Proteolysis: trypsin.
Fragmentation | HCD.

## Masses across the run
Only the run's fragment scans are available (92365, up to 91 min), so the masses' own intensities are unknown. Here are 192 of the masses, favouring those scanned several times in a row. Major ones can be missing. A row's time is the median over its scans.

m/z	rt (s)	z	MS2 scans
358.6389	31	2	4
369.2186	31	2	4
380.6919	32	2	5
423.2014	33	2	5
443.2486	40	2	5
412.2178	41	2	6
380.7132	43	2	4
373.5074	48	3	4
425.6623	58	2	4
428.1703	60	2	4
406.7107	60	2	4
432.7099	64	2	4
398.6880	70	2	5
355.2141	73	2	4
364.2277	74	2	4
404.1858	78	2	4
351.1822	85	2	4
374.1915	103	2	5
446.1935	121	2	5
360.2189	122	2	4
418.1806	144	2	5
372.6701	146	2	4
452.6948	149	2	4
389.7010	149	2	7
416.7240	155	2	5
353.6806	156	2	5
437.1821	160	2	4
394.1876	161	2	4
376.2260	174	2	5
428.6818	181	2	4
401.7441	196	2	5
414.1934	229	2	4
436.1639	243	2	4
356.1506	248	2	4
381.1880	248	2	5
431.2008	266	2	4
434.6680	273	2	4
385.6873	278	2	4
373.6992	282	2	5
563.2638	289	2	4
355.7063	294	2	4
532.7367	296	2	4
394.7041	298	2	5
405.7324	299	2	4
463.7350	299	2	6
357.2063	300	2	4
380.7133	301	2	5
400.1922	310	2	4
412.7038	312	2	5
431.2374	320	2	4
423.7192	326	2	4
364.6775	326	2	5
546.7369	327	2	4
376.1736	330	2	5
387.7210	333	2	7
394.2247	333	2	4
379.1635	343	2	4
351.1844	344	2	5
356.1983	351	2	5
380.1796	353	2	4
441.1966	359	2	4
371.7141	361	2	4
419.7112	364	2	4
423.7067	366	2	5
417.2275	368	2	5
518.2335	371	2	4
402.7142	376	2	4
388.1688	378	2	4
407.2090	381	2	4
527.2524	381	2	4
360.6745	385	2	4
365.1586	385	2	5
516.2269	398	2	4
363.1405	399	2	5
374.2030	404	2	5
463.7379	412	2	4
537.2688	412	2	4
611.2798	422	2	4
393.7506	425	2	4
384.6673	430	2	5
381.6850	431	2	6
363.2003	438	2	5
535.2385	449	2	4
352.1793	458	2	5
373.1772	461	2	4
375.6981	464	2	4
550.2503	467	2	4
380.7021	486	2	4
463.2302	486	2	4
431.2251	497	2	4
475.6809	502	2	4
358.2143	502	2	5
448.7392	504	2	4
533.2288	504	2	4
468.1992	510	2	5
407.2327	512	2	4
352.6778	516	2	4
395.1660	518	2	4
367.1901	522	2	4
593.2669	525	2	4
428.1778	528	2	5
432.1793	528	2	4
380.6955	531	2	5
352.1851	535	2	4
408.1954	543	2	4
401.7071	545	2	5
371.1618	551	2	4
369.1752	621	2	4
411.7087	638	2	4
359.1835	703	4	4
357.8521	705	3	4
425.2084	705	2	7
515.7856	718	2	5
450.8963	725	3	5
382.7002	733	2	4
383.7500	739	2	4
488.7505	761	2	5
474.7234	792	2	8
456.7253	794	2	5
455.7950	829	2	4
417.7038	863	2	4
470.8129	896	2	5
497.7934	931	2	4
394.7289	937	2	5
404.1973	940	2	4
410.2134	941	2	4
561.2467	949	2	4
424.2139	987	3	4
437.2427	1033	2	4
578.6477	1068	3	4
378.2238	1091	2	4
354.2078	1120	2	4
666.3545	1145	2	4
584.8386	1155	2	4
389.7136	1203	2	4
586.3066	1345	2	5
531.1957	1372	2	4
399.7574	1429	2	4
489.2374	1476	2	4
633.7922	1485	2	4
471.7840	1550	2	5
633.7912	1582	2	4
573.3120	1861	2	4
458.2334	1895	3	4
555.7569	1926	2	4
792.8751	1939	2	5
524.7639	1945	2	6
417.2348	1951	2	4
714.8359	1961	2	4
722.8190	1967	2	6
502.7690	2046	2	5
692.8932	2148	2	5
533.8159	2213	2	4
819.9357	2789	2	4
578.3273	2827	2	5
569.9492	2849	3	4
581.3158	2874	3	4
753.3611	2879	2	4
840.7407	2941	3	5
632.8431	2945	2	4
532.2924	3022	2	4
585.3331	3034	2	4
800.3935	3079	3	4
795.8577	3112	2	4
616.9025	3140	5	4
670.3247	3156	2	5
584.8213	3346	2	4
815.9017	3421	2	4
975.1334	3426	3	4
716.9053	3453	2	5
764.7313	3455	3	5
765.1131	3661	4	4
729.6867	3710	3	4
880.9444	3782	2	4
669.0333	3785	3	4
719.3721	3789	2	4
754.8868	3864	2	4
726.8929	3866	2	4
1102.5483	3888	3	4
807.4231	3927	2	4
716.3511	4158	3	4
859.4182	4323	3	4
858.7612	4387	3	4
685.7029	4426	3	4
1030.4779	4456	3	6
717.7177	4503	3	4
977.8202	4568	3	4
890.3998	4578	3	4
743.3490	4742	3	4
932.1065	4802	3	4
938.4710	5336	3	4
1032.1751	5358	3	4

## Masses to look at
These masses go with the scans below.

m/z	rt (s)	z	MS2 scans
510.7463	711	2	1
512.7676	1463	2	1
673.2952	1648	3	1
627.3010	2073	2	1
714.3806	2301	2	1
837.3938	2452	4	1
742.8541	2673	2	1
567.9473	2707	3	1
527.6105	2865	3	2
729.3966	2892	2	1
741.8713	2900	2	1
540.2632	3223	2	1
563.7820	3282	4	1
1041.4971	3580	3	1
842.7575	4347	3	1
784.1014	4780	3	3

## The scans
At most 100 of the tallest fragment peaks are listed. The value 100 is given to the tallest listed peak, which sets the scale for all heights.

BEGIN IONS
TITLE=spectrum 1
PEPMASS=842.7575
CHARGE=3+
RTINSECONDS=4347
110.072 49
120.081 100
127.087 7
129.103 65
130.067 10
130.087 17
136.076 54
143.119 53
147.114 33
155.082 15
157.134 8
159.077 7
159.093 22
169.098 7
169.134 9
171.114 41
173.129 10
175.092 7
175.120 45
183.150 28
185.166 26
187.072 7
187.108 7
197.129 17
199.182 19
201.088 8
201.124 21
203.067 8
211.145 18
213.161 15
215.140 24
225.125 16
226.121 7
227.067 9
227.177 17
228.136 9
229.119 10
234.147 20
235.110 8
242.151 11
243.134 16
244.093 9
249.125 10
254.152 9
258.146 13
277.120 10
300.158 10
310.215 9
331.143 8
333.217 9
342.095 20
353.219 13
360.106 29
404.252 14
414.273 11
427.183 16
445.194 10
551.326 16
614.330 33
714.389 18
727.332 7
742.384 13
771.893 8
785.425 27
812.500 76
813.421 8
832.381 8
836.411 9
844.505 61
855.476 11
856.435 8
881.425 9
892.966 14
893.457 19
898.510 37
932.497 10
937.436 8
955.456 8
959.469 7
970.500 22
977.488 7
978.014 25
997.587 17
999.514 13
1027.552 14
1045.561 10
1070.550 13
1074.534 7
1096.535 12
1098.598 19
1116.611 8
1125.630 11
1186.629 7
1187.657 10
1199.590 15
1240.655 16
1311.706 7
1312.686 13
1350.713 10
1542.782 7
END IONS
Sequence: EDDIVGILETDDIKDLQPLNDR 0.99
What each peak is: 175.120 = y1, 614.330 = y5, 742.384 = y6, 855.476 = y7, 970.500 = y8, 1098.598 = y9, 1542.782 = y13, 771.893 = y13++, 892.966 = y15++, 978.014 = y17++, 1027.552 = y18++, 360.106 = b3, 836.411 = b15++, 227.067 = b2-H2O, 342.095 = b3-H2O

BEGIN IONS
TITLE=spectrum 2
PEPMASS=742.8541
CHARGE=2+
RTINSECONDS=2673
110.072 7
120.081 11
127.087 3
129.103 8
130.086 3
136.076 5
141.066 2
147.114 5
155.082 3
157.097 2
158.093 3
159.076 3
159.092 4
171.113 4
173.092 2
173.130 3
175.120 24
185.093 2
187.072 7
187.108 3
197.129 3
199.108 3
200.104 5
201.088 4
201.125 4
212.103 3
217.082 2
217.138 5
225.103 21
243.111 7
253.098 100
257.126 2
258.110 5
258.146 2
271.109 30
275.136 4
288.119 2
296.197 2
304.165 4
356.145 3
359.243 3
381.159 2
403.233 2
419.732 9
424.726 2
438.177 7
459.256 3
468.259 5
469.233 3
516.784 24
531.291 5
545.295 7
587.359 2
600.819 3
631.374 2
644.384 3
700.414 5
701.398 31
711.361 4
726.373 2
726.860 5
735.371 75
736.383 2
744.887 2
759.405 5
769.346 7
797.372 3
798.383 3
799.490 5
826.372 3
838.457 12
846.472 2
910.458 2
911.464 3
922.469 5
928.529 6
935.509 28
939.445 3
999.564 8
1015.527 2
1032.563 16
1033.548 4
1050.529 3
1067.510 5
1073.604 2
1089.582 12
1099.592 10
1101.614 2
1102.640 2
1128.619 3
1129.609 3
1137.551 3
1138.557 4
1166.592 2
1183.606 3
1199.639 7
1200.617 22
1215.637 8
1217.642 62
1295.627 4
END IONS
Sequence: EAFSQYGDVIEAR 0.75
What each peak is: 175.120 = y1, 587.359 = y5, 759.405 = y7, 922.469 = y8, 1050.529 = y9, 1137.551 = y10, 201.088 = b2, 158.093 = y1-NH3, 173.092 = a2, 120.081 = Imm-F, 136.076 = Imm-Y, 1138.557 = y10 M+1

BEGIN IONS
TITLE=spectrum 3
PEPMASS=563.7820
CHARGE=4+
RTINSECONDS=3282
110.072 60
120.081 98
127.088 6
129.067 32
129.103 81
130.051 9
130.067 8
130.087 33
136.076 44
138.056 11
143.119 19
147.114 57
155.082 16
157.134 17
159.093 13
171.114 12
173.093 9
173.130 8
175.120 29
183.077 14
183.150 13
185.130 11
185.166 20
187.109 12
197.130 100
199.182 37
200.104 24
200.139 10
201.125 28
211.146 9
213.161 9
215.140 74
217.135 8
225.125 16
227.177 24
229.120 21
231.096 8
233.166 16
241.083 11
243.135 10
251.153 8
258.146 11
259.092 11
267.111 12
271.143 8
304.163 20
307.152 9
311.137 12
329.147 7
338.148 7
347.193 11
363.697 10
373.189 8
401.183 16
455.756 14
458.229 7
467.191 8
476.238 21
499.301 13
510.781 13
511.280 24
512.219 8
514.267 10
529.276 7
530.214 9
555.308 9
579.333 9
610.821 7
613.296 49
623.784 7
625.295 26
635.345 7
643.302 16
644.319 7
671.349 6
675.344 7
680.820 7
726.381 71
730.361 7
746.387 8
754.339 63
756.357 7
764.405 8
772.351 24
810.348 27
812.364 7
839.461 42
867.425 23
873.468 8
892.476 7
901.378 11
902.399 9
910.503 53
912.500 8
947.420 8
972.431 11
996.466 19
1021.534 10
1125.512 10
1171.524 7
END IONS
Sequence: EIEDRELEEAQALLHEAEK 0.99
What each peak is: 147.114 = y1, 347.193 = y3, 476.238 = y4, 613.296 = y5, 307.152 = y5++, 726.381 = y6, 363.697 = y6++, 839.461 = y7, 910.503 = y8, 455.756 = y8++, 555.308 = y10++, 243.135 = b2, 643.302 = b5, 772.351 = b6, 129.103 = y1-H2O, 130.087 = y1-NH3, 258.146 = y2-H2O, 130.067 = y2-NH3++, 458.229 = y4-H2O, 1021.534 = y9-NH3, 510.781 = y9-H2O++, 610.821 = y11-H2O++, 675.344 = y12-H2O++, 225.125 = b2-H2O, 625.295 = b5-H2O, 754.339 = b6-H2O, 867.425 = b7-H2O, 996.466 = b8-H2O, 1125.512 = b9-H2O, 215.140 = a2, 157.134 = internal-AL-CO, 185.130 = internal-AL, 199.182 = internal-LL-CO, 200.104 = internal-AQ, 227.177 = internal-LL, 241.083 = internal-EE-H2O, 251.153 = internal-LH, 259.092 = internal-EE, 267.111 = internal-HE, 271.143 = internal-AQA, 311.137 = internal-EAQ-H2O, 329.147 = internal-EAQ, 338.148 = internal-HEA, 401.183 = internal-EDR, 467.191 = internal-HEAE, 514.267 = internal-IEDR, 110.072 = Imm-H

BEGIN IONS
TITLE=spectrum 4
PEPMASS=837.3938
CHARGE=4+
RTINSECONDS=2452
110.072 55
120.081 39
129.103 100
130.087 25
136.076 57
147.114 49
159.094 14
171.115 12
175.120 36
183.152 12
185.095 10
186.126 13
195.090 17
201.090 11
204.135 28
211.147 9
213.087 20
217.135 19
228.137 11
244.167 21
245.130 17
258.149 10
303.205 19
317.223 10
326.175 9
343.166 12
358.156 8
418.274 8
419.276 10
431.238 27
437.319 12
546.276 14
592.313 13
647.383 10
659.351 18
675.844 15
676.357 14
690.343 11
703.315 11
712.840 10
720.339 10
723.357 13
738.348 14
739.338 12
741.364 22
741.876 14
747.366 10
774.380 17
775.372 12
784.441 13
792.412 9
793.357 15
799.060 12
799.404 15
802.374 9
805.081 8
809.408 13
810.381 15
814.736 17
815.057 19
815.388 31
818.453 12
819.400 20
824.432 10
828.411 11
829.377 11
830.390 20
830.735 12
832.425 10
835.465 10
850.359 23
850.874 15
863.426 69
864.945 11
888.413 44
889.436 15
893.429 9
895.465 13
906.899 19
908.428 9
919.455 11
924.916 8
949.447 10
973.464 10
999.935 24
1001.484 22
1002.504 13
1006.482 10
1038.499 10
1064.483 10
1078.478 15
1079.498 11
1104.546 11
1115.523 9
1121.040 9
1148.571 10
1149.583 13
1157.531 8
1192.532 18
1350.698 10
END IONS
Sequence: unidentified

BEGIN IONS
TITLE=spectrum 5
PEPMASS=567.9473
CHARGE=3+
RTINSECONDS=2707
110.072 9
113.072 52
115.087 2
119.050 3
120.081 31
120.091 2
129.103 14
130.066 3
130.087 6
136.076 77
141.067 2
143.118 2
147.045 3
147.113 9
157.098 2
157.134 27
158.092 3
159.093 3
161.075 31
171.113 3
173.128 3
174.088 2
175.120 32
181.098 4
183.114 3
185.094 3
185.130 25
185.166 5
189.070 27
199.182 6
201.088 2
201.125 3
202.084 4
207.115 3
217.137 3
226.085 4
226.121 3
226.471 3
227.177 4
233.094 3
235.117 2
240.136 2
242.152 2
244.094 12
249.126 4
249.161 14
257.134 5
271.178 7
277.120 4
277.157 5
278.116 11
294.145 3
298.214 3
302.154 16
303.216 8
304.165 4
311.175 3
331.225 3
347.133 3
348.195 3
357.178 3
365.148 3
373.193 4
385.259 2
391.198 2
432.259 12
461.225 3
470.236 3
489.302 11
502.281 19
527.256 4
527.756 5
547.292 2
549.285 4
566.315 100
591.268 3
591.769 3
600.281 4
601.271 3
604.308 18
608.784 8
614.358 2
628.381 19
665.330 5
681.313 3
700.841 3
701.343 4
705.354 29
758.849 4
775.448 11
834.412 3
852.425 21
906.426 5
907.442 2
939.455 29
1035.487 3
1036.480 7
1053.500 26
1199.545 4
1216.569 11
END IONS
Sequence: GMLALYNSFTGDEKR 0.99
What each peak is: 175.120 = y1, 303.216 = y2, 432.259 = y3, 547.292 = y4, 604.308 = y5, 705.354 = y6, 852.425 = y7, 939.455 = y8, 470.236 = y8++, 1053.500 = y9, 527.256 = y9++, 1216.569 = y10, 608.784 = y10++, 665.330 = y11++, 700.841 = y12++, 189.070 = b2, 302.154 = b3, 373.193 = b4, 158.092 = y1-NH3, 294.145 = y5-NH3++, 834.412 = y7-H2O, 461.225 = y8-H2O++, 1035.487 = y9-H2O, 1036.480 = y9-NH3, 1199.545 = y10-NH3, 600.281 = y10-NH3++, 161.075 = a2, 157.134 = internal-LA-CO, 174.088 = internal-NS-CO, 185.130 = internal-LA, 202.084 = internal-NS, 249.126 = internal-FT, 249.161 = internal-LY-CO, 277.157 = internal-LY, 278.116 = internal-YN, 298.214 = internal-LAL, 348.195 = internal-ALY, 365.148 = internal-YNS, 391.198 = internal-LYN, 120.081 = Imm-F, 136.076 = Imm-Y, 527.756 = y9++ M+1, 701.343 = y12++ M+1

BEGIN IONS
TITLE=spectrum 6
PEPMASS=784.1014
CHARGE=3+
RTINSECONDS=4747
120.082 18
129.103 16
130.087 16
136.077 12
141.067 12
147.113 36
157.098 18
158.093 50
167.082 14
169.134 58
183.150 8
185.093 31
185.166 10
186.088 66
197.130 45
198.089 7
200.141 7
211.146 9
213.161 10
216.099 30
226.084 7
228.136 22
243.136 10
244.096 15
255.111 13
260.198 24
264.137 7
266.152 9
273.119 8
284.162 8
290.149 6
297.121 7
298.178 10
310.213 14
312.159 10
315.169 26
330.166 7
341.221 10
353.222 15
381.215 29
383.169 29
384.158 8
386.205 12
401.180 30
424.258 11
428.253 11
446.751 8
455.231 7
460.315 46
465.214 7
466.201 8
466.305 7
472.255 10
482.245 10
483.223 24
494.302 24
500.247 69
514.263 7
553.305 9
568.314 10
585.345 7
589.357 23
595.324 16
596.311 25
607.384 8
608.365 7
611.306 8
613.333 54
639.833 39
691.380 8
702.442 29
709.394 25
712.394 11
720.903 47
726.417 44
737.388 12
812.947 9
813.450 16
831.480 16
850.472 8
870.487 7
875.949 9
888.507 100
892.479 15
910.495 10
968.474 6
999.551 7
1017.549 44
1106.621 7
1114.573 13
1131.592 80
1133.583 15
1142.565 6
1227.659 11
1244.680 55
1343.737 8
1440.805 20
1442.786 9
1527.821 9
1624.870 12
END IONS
Sequence: NASQVILPSPVLNEGELESLLK 0.99
What each peak is: 147.113 = y1, 260.198 = y2, 460.315 = y4, 589.357 = y5, 702.442 = y6, 831.480 = y7, 888.507 = y8, 1017.549 = y9, 1131.592 = y10, 1244.680 = y11, 1343.737 = y12, 1440.805 = y13, 720.903 = y13++, 1527.821 = y14, 1624.870 = y15, 812.947 = y15++, 186.088 = b2, 273.119 = b3, 401.180 = b4, 500.247 = b5, 613.333 = b6, 726.417 = b7, 910.495 = b9, 1106.621 = b11, 129.103 = y1-H2O, 130.087 = y1-NH3, 1114.573 = y10-NH3, 1227.659 = y11-NH3, 712.394 = y13-NH3++, 255.111 = b3-H2O, 383.169 = b4-H2O, 483.223 = b5-NH3, 595.324 = b6-H2O, 596.311 = b6-NH3, 709.394 = b7-NH3, 158.093 = a2, 472.255 = a5, 157.098 = internal-PS-CO, 167.082 = internal-PS-H2O, 169.134 = internal-PV-CO, 183.150 = internal-LP-CO, 185.093 = internal-PS, 185.166 = internal-VI-CO, 197.130 = internal-PV, 198.089 = internal-SQ-H2O, 200.141 = internal-QV-CO, 211.146 = internal-LP, 213.161 = internal-VI, 216.099 = internal-SQ, 226.084 = internal-NE-H2O, 228.136 = internal-QV, 243.136 = internal-EL, 244.096 = internal-NE, 266.152 = internal-SPV-H2O, 284.162 = internal-SPV, 298.178 = internal-LPS, 310.213 = internal-PVL, 312.159 = internal-LES-H2O, 315.169 = internal-SQV, 330.166 = internal-LES, 341.221 = internal-QVI, 381.215 = internal-PSPV, 386.205 = internal-ASQV, 424.258 = internal-PVLN, 428.253 = internal-SQVI, 494.302 = internal-PSPVL, 813.450 = y15++ M+1

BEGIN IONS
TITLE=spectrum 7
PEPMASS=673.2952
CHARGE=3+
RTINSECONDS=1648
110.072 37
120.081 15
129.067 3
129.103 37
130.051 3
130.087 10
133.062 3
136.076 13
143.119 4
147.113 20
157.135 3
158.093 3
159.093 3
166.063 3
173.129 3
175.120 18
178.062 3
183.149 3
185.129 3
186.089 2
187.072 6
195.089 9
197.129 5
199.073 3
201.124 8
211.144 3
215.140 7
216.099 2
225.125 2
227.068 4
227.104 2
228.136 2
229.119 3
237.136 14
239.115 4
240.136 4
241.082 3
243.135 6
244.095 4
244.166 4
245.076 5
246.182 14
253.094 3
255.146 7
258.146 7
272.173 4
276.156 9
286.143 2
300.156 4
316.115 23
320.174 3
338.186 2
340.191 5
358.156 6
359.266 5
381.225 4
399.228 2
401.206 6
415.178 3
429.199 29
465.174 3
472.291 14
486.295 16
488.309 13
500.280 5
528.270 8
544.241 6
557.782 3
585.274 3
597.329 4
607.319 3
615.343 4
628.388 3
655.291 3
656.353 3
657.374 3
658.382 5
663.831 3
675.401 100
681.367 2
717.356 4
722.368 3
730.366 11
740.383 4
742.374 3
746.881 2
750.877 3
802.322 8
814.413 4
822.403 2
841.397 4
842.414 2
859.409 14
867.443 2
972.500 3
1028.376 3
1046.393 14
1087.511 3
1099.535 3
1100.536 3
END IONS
Sequence: KEGGGDEEEDLEDEPLEK 0.99
What each peak is: 147.113 = y1, 276.156 = y2, 486.295 = y4, 615.343 = y5, 730.366 = y6, 859.409 = y7, 972.500 = y8, 1087.511 = y9, 258.146 = b2, 544.241 = b6, 802.322 = b8, 1046.393 = b10, 129.103 = y1-H2O, 130.087 = y1-NH3, 597.329 = y5-H2O, 841.397 = y7-H2O, 240.136 = b2-H2O, 1028.376 = b10-H2O

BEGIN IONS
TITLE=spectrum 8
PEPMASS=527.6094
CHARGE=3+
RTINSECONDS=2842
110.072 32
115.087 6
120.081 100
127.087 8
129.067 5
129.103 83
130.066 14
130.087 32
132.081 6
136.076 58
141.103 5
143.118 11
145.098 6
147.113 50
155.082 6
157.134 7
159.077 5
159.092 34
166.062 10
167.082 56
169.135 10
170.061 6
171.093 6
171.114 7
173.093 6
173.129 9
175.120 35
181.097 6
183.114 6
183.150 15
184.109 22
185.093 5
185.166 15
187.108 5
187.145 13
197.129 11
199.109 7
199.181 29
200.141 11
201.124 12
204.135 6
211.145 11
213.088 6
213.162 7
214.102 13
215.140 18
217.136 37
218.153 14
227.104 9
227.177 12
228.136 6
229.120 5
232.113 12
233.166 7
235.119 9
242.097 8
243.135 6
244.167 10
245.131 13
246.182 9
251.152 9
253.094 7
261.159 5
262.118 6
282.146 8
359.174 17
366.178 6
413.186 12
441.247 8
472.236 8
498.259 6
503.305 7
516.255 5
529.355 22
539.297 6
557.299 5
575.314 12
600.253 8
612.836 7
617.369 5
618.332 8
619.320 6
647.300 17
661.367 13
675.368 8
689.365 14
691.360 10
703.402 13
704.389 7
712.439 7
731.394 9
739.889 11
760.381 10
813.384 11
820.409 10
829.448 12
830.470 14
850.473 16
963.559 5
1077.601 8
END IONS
Sequence: QMPFNLFKEEVAK 0.99
What each peak is: 147.113 = y1, 218.153 = y2, 575.314 = y5, 703.402 = y6, 850.473 = y7, 963.559 = y8, 1077.601 = y9, 539.297 = y9++, 612.836 = y10++, 661.367 = y11++, 441.247 = y11+++, 129.103 = y1-H2O, 130.087 = y1-NH3, 200.141 = y2-H2O, 201.124 = y2-NH3, 557.299 = y5-H2O, 242.097 = b2-H2O, 232.113 = a2, 359.174 = internal-PFN, 503.305 = internal-NLFK, 120.081 = Imm-F

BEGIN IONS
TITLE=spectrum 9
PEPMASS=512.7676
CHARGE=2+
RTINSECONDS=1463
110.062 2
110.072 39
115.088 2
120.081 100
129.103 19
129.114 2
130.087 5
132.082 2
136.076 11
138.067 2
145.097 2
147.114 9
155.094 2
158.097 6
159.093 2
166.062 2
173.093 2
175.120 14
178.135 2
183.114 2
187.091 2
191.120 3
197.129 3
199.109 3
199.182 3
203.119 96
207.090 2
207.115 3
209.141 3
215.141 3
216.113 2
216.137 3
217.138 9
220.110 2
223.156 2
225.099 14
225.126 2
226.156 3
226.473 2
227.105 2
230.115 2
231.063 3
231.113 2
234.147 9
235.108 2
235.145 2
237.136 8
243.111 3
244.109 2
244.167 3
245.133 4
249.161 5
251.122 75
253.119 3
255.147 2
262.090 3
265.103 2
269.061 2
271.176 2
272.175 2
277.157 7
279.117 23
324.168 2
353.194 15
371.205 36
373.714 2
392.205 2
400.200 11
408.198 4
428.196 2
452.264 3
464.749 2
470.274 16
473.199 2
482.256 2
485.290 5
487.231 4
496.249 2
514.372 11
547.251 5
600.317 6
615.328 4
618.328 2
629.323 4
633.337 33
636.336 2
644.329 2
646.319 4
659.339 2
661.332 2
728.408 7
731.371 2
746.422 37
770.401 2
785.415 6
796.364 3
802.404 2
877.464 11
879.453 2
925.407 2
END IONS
Sequence: FMIYVHSK 0.99
What each peak is: 147.114 = y1, 234.147 = y2, 371.205 = y3, 470.274 = y4, 633.337 = y5, 746.422 = y6, 373.714 = y6++, 877.464 = y7, 279.117 = b2, 392.205 = b3, 129.103 = y1-H2O, 130.087 = y1-NH3, 216.137 = y2-H2O, 353.194 = y3-H2O, 452.264 = y4-H2O, 615.328 = y5-H2O, 728.408 = y6-H2O, 251.122 = a2, 207.090 = internal-HS-H2O, 209.141 = internal-VH-CO, 217.138 = internal-MI-CO, 225.099 = internal-HS, 237.136 = internal-VH, 245.133 = internal-MI, 249.161 = internal-IY-CO, 277.157 = internal-IY, 324.168 = internal-VHS, 400.200 = internal-YVH, 408.198 = internal-MIY, 487.231 = internal-YVHS, 110.072 = Imm-H, 120.081 = Imm-F, 136.076 = Imm-Y

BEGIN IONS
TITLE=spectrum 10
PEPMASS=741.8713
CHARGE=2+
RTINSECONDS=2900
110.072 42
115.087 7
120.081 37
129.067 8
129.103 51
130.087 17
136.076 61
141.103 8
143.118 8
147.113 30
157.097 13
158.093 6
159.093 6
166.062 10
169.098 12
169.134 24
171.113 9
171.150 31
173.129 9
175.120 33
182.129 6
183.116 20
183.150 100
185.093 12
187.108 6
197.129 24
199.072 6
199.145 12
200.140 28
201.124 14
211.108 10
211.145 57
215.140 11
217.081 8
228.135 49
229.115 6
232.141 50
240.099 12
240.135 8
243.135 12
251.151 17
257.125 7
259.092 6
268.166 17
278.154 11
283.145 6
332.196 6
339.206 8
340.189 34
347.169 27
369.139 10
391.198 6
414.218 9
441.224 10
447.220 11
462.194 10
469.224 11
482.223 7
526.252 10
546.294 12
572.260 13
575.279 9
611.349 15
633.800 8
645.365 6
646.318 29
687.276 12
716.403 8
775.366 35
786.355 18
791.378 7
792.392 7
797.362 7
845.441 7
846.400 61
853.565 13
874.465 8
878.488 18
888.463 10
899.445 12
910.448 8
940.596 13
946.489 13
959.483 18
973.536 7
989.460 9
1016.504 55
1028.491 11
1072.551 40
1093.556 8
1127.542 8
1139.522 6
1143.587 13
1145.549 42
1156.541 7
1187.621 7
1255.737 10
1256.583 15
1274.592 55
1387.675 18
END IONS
Sequence: VVQQEIVDMYMK 0.90
What each peak is: 147.113 = y1, 278.154 = y2, 572.260 = y4, 786.355 = y6, 899.445 = y7, 1028.491 = y8, 1156.541 = y9, 199.145 = b2, 129.103 = y1-H2O, 130.087 = y1-NH3, 1139.522 = y9-NH3, 633.800 = y10-H2O++, 171.150 = a2, 136.076 = Imm-Y

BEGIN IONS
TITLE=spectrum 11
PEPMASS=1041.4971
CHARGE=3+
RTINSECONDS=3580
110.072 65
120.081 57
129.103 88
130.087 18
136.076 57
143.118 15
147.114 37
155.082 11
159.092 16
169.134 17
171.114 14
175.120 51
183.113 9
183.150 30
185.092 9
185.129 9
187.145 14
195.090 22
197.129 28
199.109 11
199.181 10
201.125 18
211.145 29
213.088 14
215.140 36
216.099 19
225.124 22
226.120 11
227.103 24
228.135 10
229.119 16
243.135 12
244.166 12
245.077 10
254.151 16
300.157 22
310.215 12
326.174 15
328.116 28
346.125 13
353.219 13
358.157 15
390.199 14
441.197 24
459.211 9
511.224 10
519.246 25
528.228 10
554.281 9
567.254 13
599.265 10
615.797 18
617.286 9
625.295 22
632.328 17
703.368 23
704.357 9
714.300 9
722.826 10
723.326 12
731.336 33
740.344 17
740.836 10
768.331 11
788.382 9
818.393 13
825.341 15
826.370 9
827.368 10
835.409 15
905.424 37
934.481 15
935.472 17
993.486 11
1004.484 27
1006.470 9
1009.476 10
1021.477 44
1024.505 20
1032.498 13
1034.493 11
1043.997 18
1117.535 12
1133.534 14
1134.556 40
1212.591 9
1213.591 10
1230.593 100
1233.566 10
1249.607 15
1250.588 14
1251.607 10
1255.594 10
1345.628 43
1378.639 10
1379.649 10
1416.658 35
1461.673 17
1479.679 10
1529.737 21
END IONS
Sequence: SQDVHSNGPVLDETILADPEVSDAIENEK at M+1 0.99
What each peak is: 147.114 = y1, 390.199 = y3, 519.246 = y4, 632.328 = y5, 703.368 = y6, 818.393 = y7, 905.424 = y8, 1004.484 = y9, 1133.534 = y10, 1230.593 = y11, 615.797 = y11++, 1345.628 = y12, 1416.658 = y13, 1529.737 = y14, 216.099 = b2, 567.254 = b5, 768.331 = b7, 825.341 = b8, 1021.477 = b10, 1134.556 = b11, 625.295 = b12++, 1378.639 = b13, 1479.679 = b14, 740.344 = b14++, 129.103 = y1-H2O, 130.087 = y1-NH3, 1212.591 = y11-H2O, 1117.535 = b11-NH3, 1461.673 = b14-H2O, 731.336 = b14-H2O++, 788.382 = b15-NH3++, 993.486 = a10, 254.151 = internal-GPV, 300.157 = internal-LAD, 310.215 = internal-PVL, 326.174 = internal-PEV, 328.116 = internal-DET-H2O, 346.125 = internal-DET, 441.197 = internal-DPEV, 459.211 = internal-LDET, 554.281 = internal-PVLDE, 110.072 = Imm-H, 1213.591 = y11-H2O M+1, 1379.649 = b13 M+1

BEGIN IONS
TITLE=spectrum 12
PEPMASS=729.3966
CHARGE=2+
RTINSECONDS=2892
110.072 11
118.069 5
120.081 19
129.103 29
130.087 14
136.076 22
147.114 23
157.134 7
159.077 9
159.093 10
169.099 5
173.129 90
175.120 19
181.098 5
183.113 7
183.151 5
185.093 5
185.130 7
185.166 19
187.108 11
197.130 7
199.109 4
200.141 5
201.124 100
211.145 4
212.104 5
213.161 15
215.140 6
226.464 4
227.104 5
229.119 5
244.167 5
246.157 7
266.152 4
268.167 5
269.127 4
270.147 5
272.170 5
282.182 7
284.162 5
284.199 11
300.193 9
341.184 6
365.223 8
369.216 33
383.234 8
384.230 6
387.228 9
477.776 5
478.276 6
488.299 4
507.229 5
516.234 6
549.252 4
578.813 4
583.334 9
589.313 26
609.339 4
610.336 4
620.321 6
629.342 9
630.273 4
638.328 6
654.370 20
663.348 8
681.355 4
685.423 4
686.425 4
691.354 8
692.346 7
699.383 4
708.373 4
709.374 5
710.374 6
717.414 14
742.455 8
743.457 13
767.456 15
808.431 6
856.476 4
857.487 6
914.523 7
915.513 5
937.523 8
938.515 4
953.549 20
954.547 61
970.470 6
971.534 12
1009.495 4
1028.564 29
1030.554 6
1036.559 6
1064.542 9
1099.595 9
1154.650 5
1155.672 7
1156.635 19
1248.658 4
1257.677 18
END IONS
Sequence: SITGAGGFIASHIAR 0.99
What each peak is: 175.120 = y1, 246.157 = y2, 583.334 = y5, 654.370 = y6, 767.456 = y7, 384.230 = y7++, 914.523 = y8, 1028.564 = y10, 1099.595 = y11, 1156.635 = y12, 578.813 = y12++, 1257.677 = y13, 629.342 = y13++, 201.124 = b2, 183.113 = b2-H2O, 284.162 = b3-H2O, 341.184 = b4-H2O, 173.129 = a2, 157.134 = internal-IA-CO, 159.077 = internal-TG, 185.130 = internal-IA, 197.130 = internal-IT-H2O, 215.140 = internal-IT, 110.072 = Imm-H, 120.081 = Imm-F

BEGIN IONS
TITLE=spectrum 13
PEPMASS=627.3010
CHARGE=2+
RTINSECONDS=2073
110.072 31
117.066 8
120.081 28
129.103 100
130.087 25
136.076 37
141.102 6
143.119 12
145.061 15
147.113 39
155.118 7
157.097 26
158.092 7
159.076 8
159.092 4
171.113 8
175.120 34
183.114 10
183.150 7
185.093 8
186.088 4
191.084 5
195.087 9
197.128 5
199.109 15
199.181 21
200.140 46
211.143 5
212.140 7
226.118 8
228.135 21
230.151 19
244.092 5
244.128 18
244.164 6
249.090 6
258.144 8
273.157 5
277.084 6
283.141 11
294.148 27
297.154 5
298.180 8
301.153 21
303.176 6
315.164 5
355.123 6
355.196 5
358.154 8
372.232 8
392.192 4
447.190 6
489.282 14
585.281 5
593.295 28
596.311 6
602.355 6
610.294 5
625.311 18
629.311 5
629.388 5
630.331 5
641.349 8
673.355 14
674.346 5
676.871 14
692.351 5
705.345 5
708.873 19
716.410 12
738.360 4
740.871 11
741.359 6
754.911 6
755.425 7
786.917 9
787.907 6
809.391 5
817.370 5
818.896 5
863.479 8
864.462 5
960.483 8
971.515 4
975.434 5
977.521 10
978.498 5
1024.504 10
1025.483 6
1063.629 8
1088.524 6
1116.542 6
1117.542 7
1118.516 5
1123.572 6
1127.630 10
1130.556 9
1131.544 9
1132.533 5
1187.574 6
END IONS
Sequence: M(+15.99)ENFNISVAGR 0.90
What each peak is: 175.120 = y1, 303.176 = y3, 489.282 = y5, 602.355 = y6, 716.410 = y7, 863.479 = y8, 977.521 = y9, 277.084 = b2, 158.092 = y1-NH3, 960.483 = y9-NH3, 249.090 = a2, 120.081 = Imm-F

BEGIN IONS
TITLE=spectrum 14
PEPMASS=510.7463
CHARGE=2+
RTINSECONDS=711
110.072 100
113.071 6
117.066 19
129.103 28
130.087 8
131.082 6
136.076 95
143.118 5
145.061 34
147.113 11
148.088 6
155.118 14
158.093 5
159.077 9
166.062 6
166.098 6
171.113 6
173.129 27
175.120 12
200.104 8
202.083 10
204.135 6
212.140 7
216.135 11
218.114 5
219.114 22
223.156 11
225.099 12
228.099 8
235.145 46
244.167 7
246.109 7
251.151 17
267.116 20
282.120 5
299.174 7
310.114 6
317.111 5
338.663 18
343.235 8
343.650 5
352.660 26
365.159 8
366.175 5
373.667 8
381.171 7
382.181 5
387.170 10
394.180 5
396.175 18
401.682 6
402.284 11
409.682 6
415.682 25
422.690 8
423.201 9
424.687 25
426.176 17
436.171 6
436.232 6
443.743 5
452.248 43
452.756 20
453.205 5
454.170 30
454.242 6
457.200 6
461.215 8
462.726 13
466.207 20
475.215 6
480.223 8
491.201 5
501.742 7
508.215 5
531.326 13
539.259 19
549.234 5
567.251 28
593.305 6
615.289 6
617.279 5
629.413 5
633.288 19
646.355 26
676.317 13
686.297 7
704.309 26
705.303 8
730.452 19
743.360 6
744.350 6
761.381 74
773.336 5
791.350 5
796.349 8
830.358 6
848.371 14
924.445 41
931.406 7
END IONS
Sequence: unknown

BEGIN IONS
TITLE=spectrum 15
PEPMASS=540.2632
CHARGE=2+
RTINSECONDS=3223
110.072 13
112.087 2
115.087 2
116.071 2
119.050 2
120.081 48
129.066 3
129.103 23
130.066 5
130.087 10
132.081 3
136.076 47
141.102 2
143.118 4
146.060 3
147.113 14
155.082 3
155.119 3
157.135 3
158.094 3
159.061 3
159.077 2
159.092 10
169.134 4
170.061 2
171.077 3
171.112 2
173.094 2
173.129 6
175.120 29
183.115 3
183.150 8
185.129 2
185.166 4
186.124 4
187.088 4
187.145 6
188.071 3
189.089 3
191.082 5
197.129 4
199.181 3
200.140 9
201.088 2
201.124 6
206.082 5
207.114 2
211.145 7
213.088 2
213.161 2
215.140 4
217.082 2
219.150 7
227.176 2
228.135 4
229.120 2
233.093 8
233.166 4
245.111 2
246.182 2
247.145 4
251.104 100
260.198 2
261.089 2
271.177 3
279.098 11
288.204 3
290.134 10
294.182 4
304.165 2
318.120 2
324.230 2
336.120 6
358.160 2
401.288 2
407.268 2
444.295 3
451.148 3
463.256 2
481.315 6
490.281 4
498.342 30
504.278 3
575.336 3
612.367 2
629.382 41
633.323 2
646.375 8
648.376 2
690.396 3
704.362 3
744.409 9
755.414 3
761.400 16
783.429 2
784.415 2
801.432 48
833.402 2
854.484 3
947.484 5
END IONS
Sequence: DYGDMPLLR 0.99
What each peak is: 175.120 = y1, 288.204 = y2, 401.288 = y3, 498.342 = y4, 629.382 = y5, 744.409 = y6, 801.432 = y7, 279.098 = b2, 336.120 = b3, 451.148 = b4, 158.094 = y1-NH3, 271.177 = y2-NH3, 481.315 = y4-NH3, 261.089 = b2-H2O, 251.104 = a2, 183.150 = internal-PL-CO, 199.181 = internal-LL-CO, 211.145 = internal-PL, 227.176 = internal-LL, 324.230 = internal-PLL, 112.087 = Imm-R-NH3, 136.076 = Imm-Y
Another precursor seems to contribute: MWDAMGLVR/2 at m/z 539.76, with 444.295 = y4, 575.336 = y5, 646.375 = y6, 761.400 = y7, 947.484 = y8

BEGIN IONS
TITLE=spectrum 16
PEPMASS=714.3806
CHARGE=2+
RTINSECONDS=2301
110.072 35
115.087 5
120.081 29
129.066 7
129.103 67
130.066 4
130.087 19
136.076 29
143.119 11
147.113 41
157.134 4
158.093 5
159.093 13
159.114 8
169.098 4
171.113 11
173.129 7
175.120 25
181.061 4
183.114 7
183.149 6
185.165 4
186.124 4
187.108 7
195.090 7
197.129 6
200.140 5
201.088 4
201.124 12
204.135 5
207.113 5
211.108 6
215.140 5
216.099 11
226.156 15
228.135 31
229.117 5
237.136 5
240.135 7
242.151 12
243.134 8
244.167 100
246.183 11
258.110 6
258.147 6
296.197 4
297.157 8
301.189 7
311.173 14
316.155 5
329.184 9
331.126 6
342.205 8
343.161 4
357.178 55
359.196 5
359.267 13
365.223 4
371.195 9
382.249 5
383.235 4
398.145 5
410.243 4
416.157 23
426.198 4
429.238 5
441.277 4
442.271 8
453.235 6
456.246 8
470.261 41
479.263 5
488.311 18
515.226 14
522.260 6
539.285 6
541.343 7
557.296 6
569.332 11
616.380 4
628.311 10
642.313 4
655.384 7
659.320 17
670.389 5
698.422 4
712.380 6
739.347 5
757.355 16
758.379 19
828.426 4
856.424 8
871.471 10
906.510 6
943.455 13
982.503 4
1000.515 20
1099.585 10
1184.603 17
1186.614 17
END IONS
Sequence: AGLSVEIVHYDPK 0.99
What each peak is: 147.113 = y1, 244.167 = y2, 359.196 = y3, 522.260 = y4, 659.320 = y5, 871.471 = y7, 1000.515 = y8, 1099.585 = y9, 1186.614 = y10, 129.066 = b2, 242.151 = b3, 329.184 = b4, 557.296 = b6, 906.510 = b9, 1184.603 = b11, 129.103 = y1-H2O, 130.087 = y1-NH3, 226.156 = y2-H2O, 982.503 = y8-H2O, 311.173 = b4-H2O, 410.243 = b5-H2O, 539.285 = b6-H2O, 301.189 = a4, 240.135 = internal-GLS-H2O, 258.147 = internal-GLS, 316.155 = internal-SVE, 342.205 = internal-VEI, 416.157 = internal-HYD, 429.238 = internal-LSVE, 479.263 = internal-EIVH, 515.226 = internal-VHYD, 110.072 = Imm-H, 136.076 = Imm-Y

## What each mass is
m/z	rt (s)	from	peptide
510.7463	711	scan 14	unassigned
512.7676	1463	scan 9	FMIYVHSK
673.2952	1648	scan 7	KEGGGDEEEDLEDEPLEK
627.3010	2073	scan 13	M(+15.99)ENFNISVAGR
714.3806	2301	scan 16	AGLSVEIVHYDPK
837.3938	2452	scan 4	unassigned
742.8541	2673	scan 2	EAFSQYGDVIEAR (uncertain)
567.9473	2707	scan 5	GMLALYNSFTGDEKR
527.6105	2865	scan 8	QMPFNLFKEEVAK
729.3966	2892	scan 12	SITGAGGFIASHIAR
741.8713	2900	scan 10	VVQQEIVDMYMK
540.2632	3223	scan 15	DYGDMPLLR
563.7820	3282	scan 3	EIEDRELEEAQALLHEAEK
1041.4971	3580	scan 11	SQDVHSNGPVLDETILADPEVSDAIENEK at M+1
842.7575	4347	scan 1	EDDIVGILETDDIKDLQPLNDR
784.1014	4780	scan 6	NASQVILPSPVLNEGELESLLK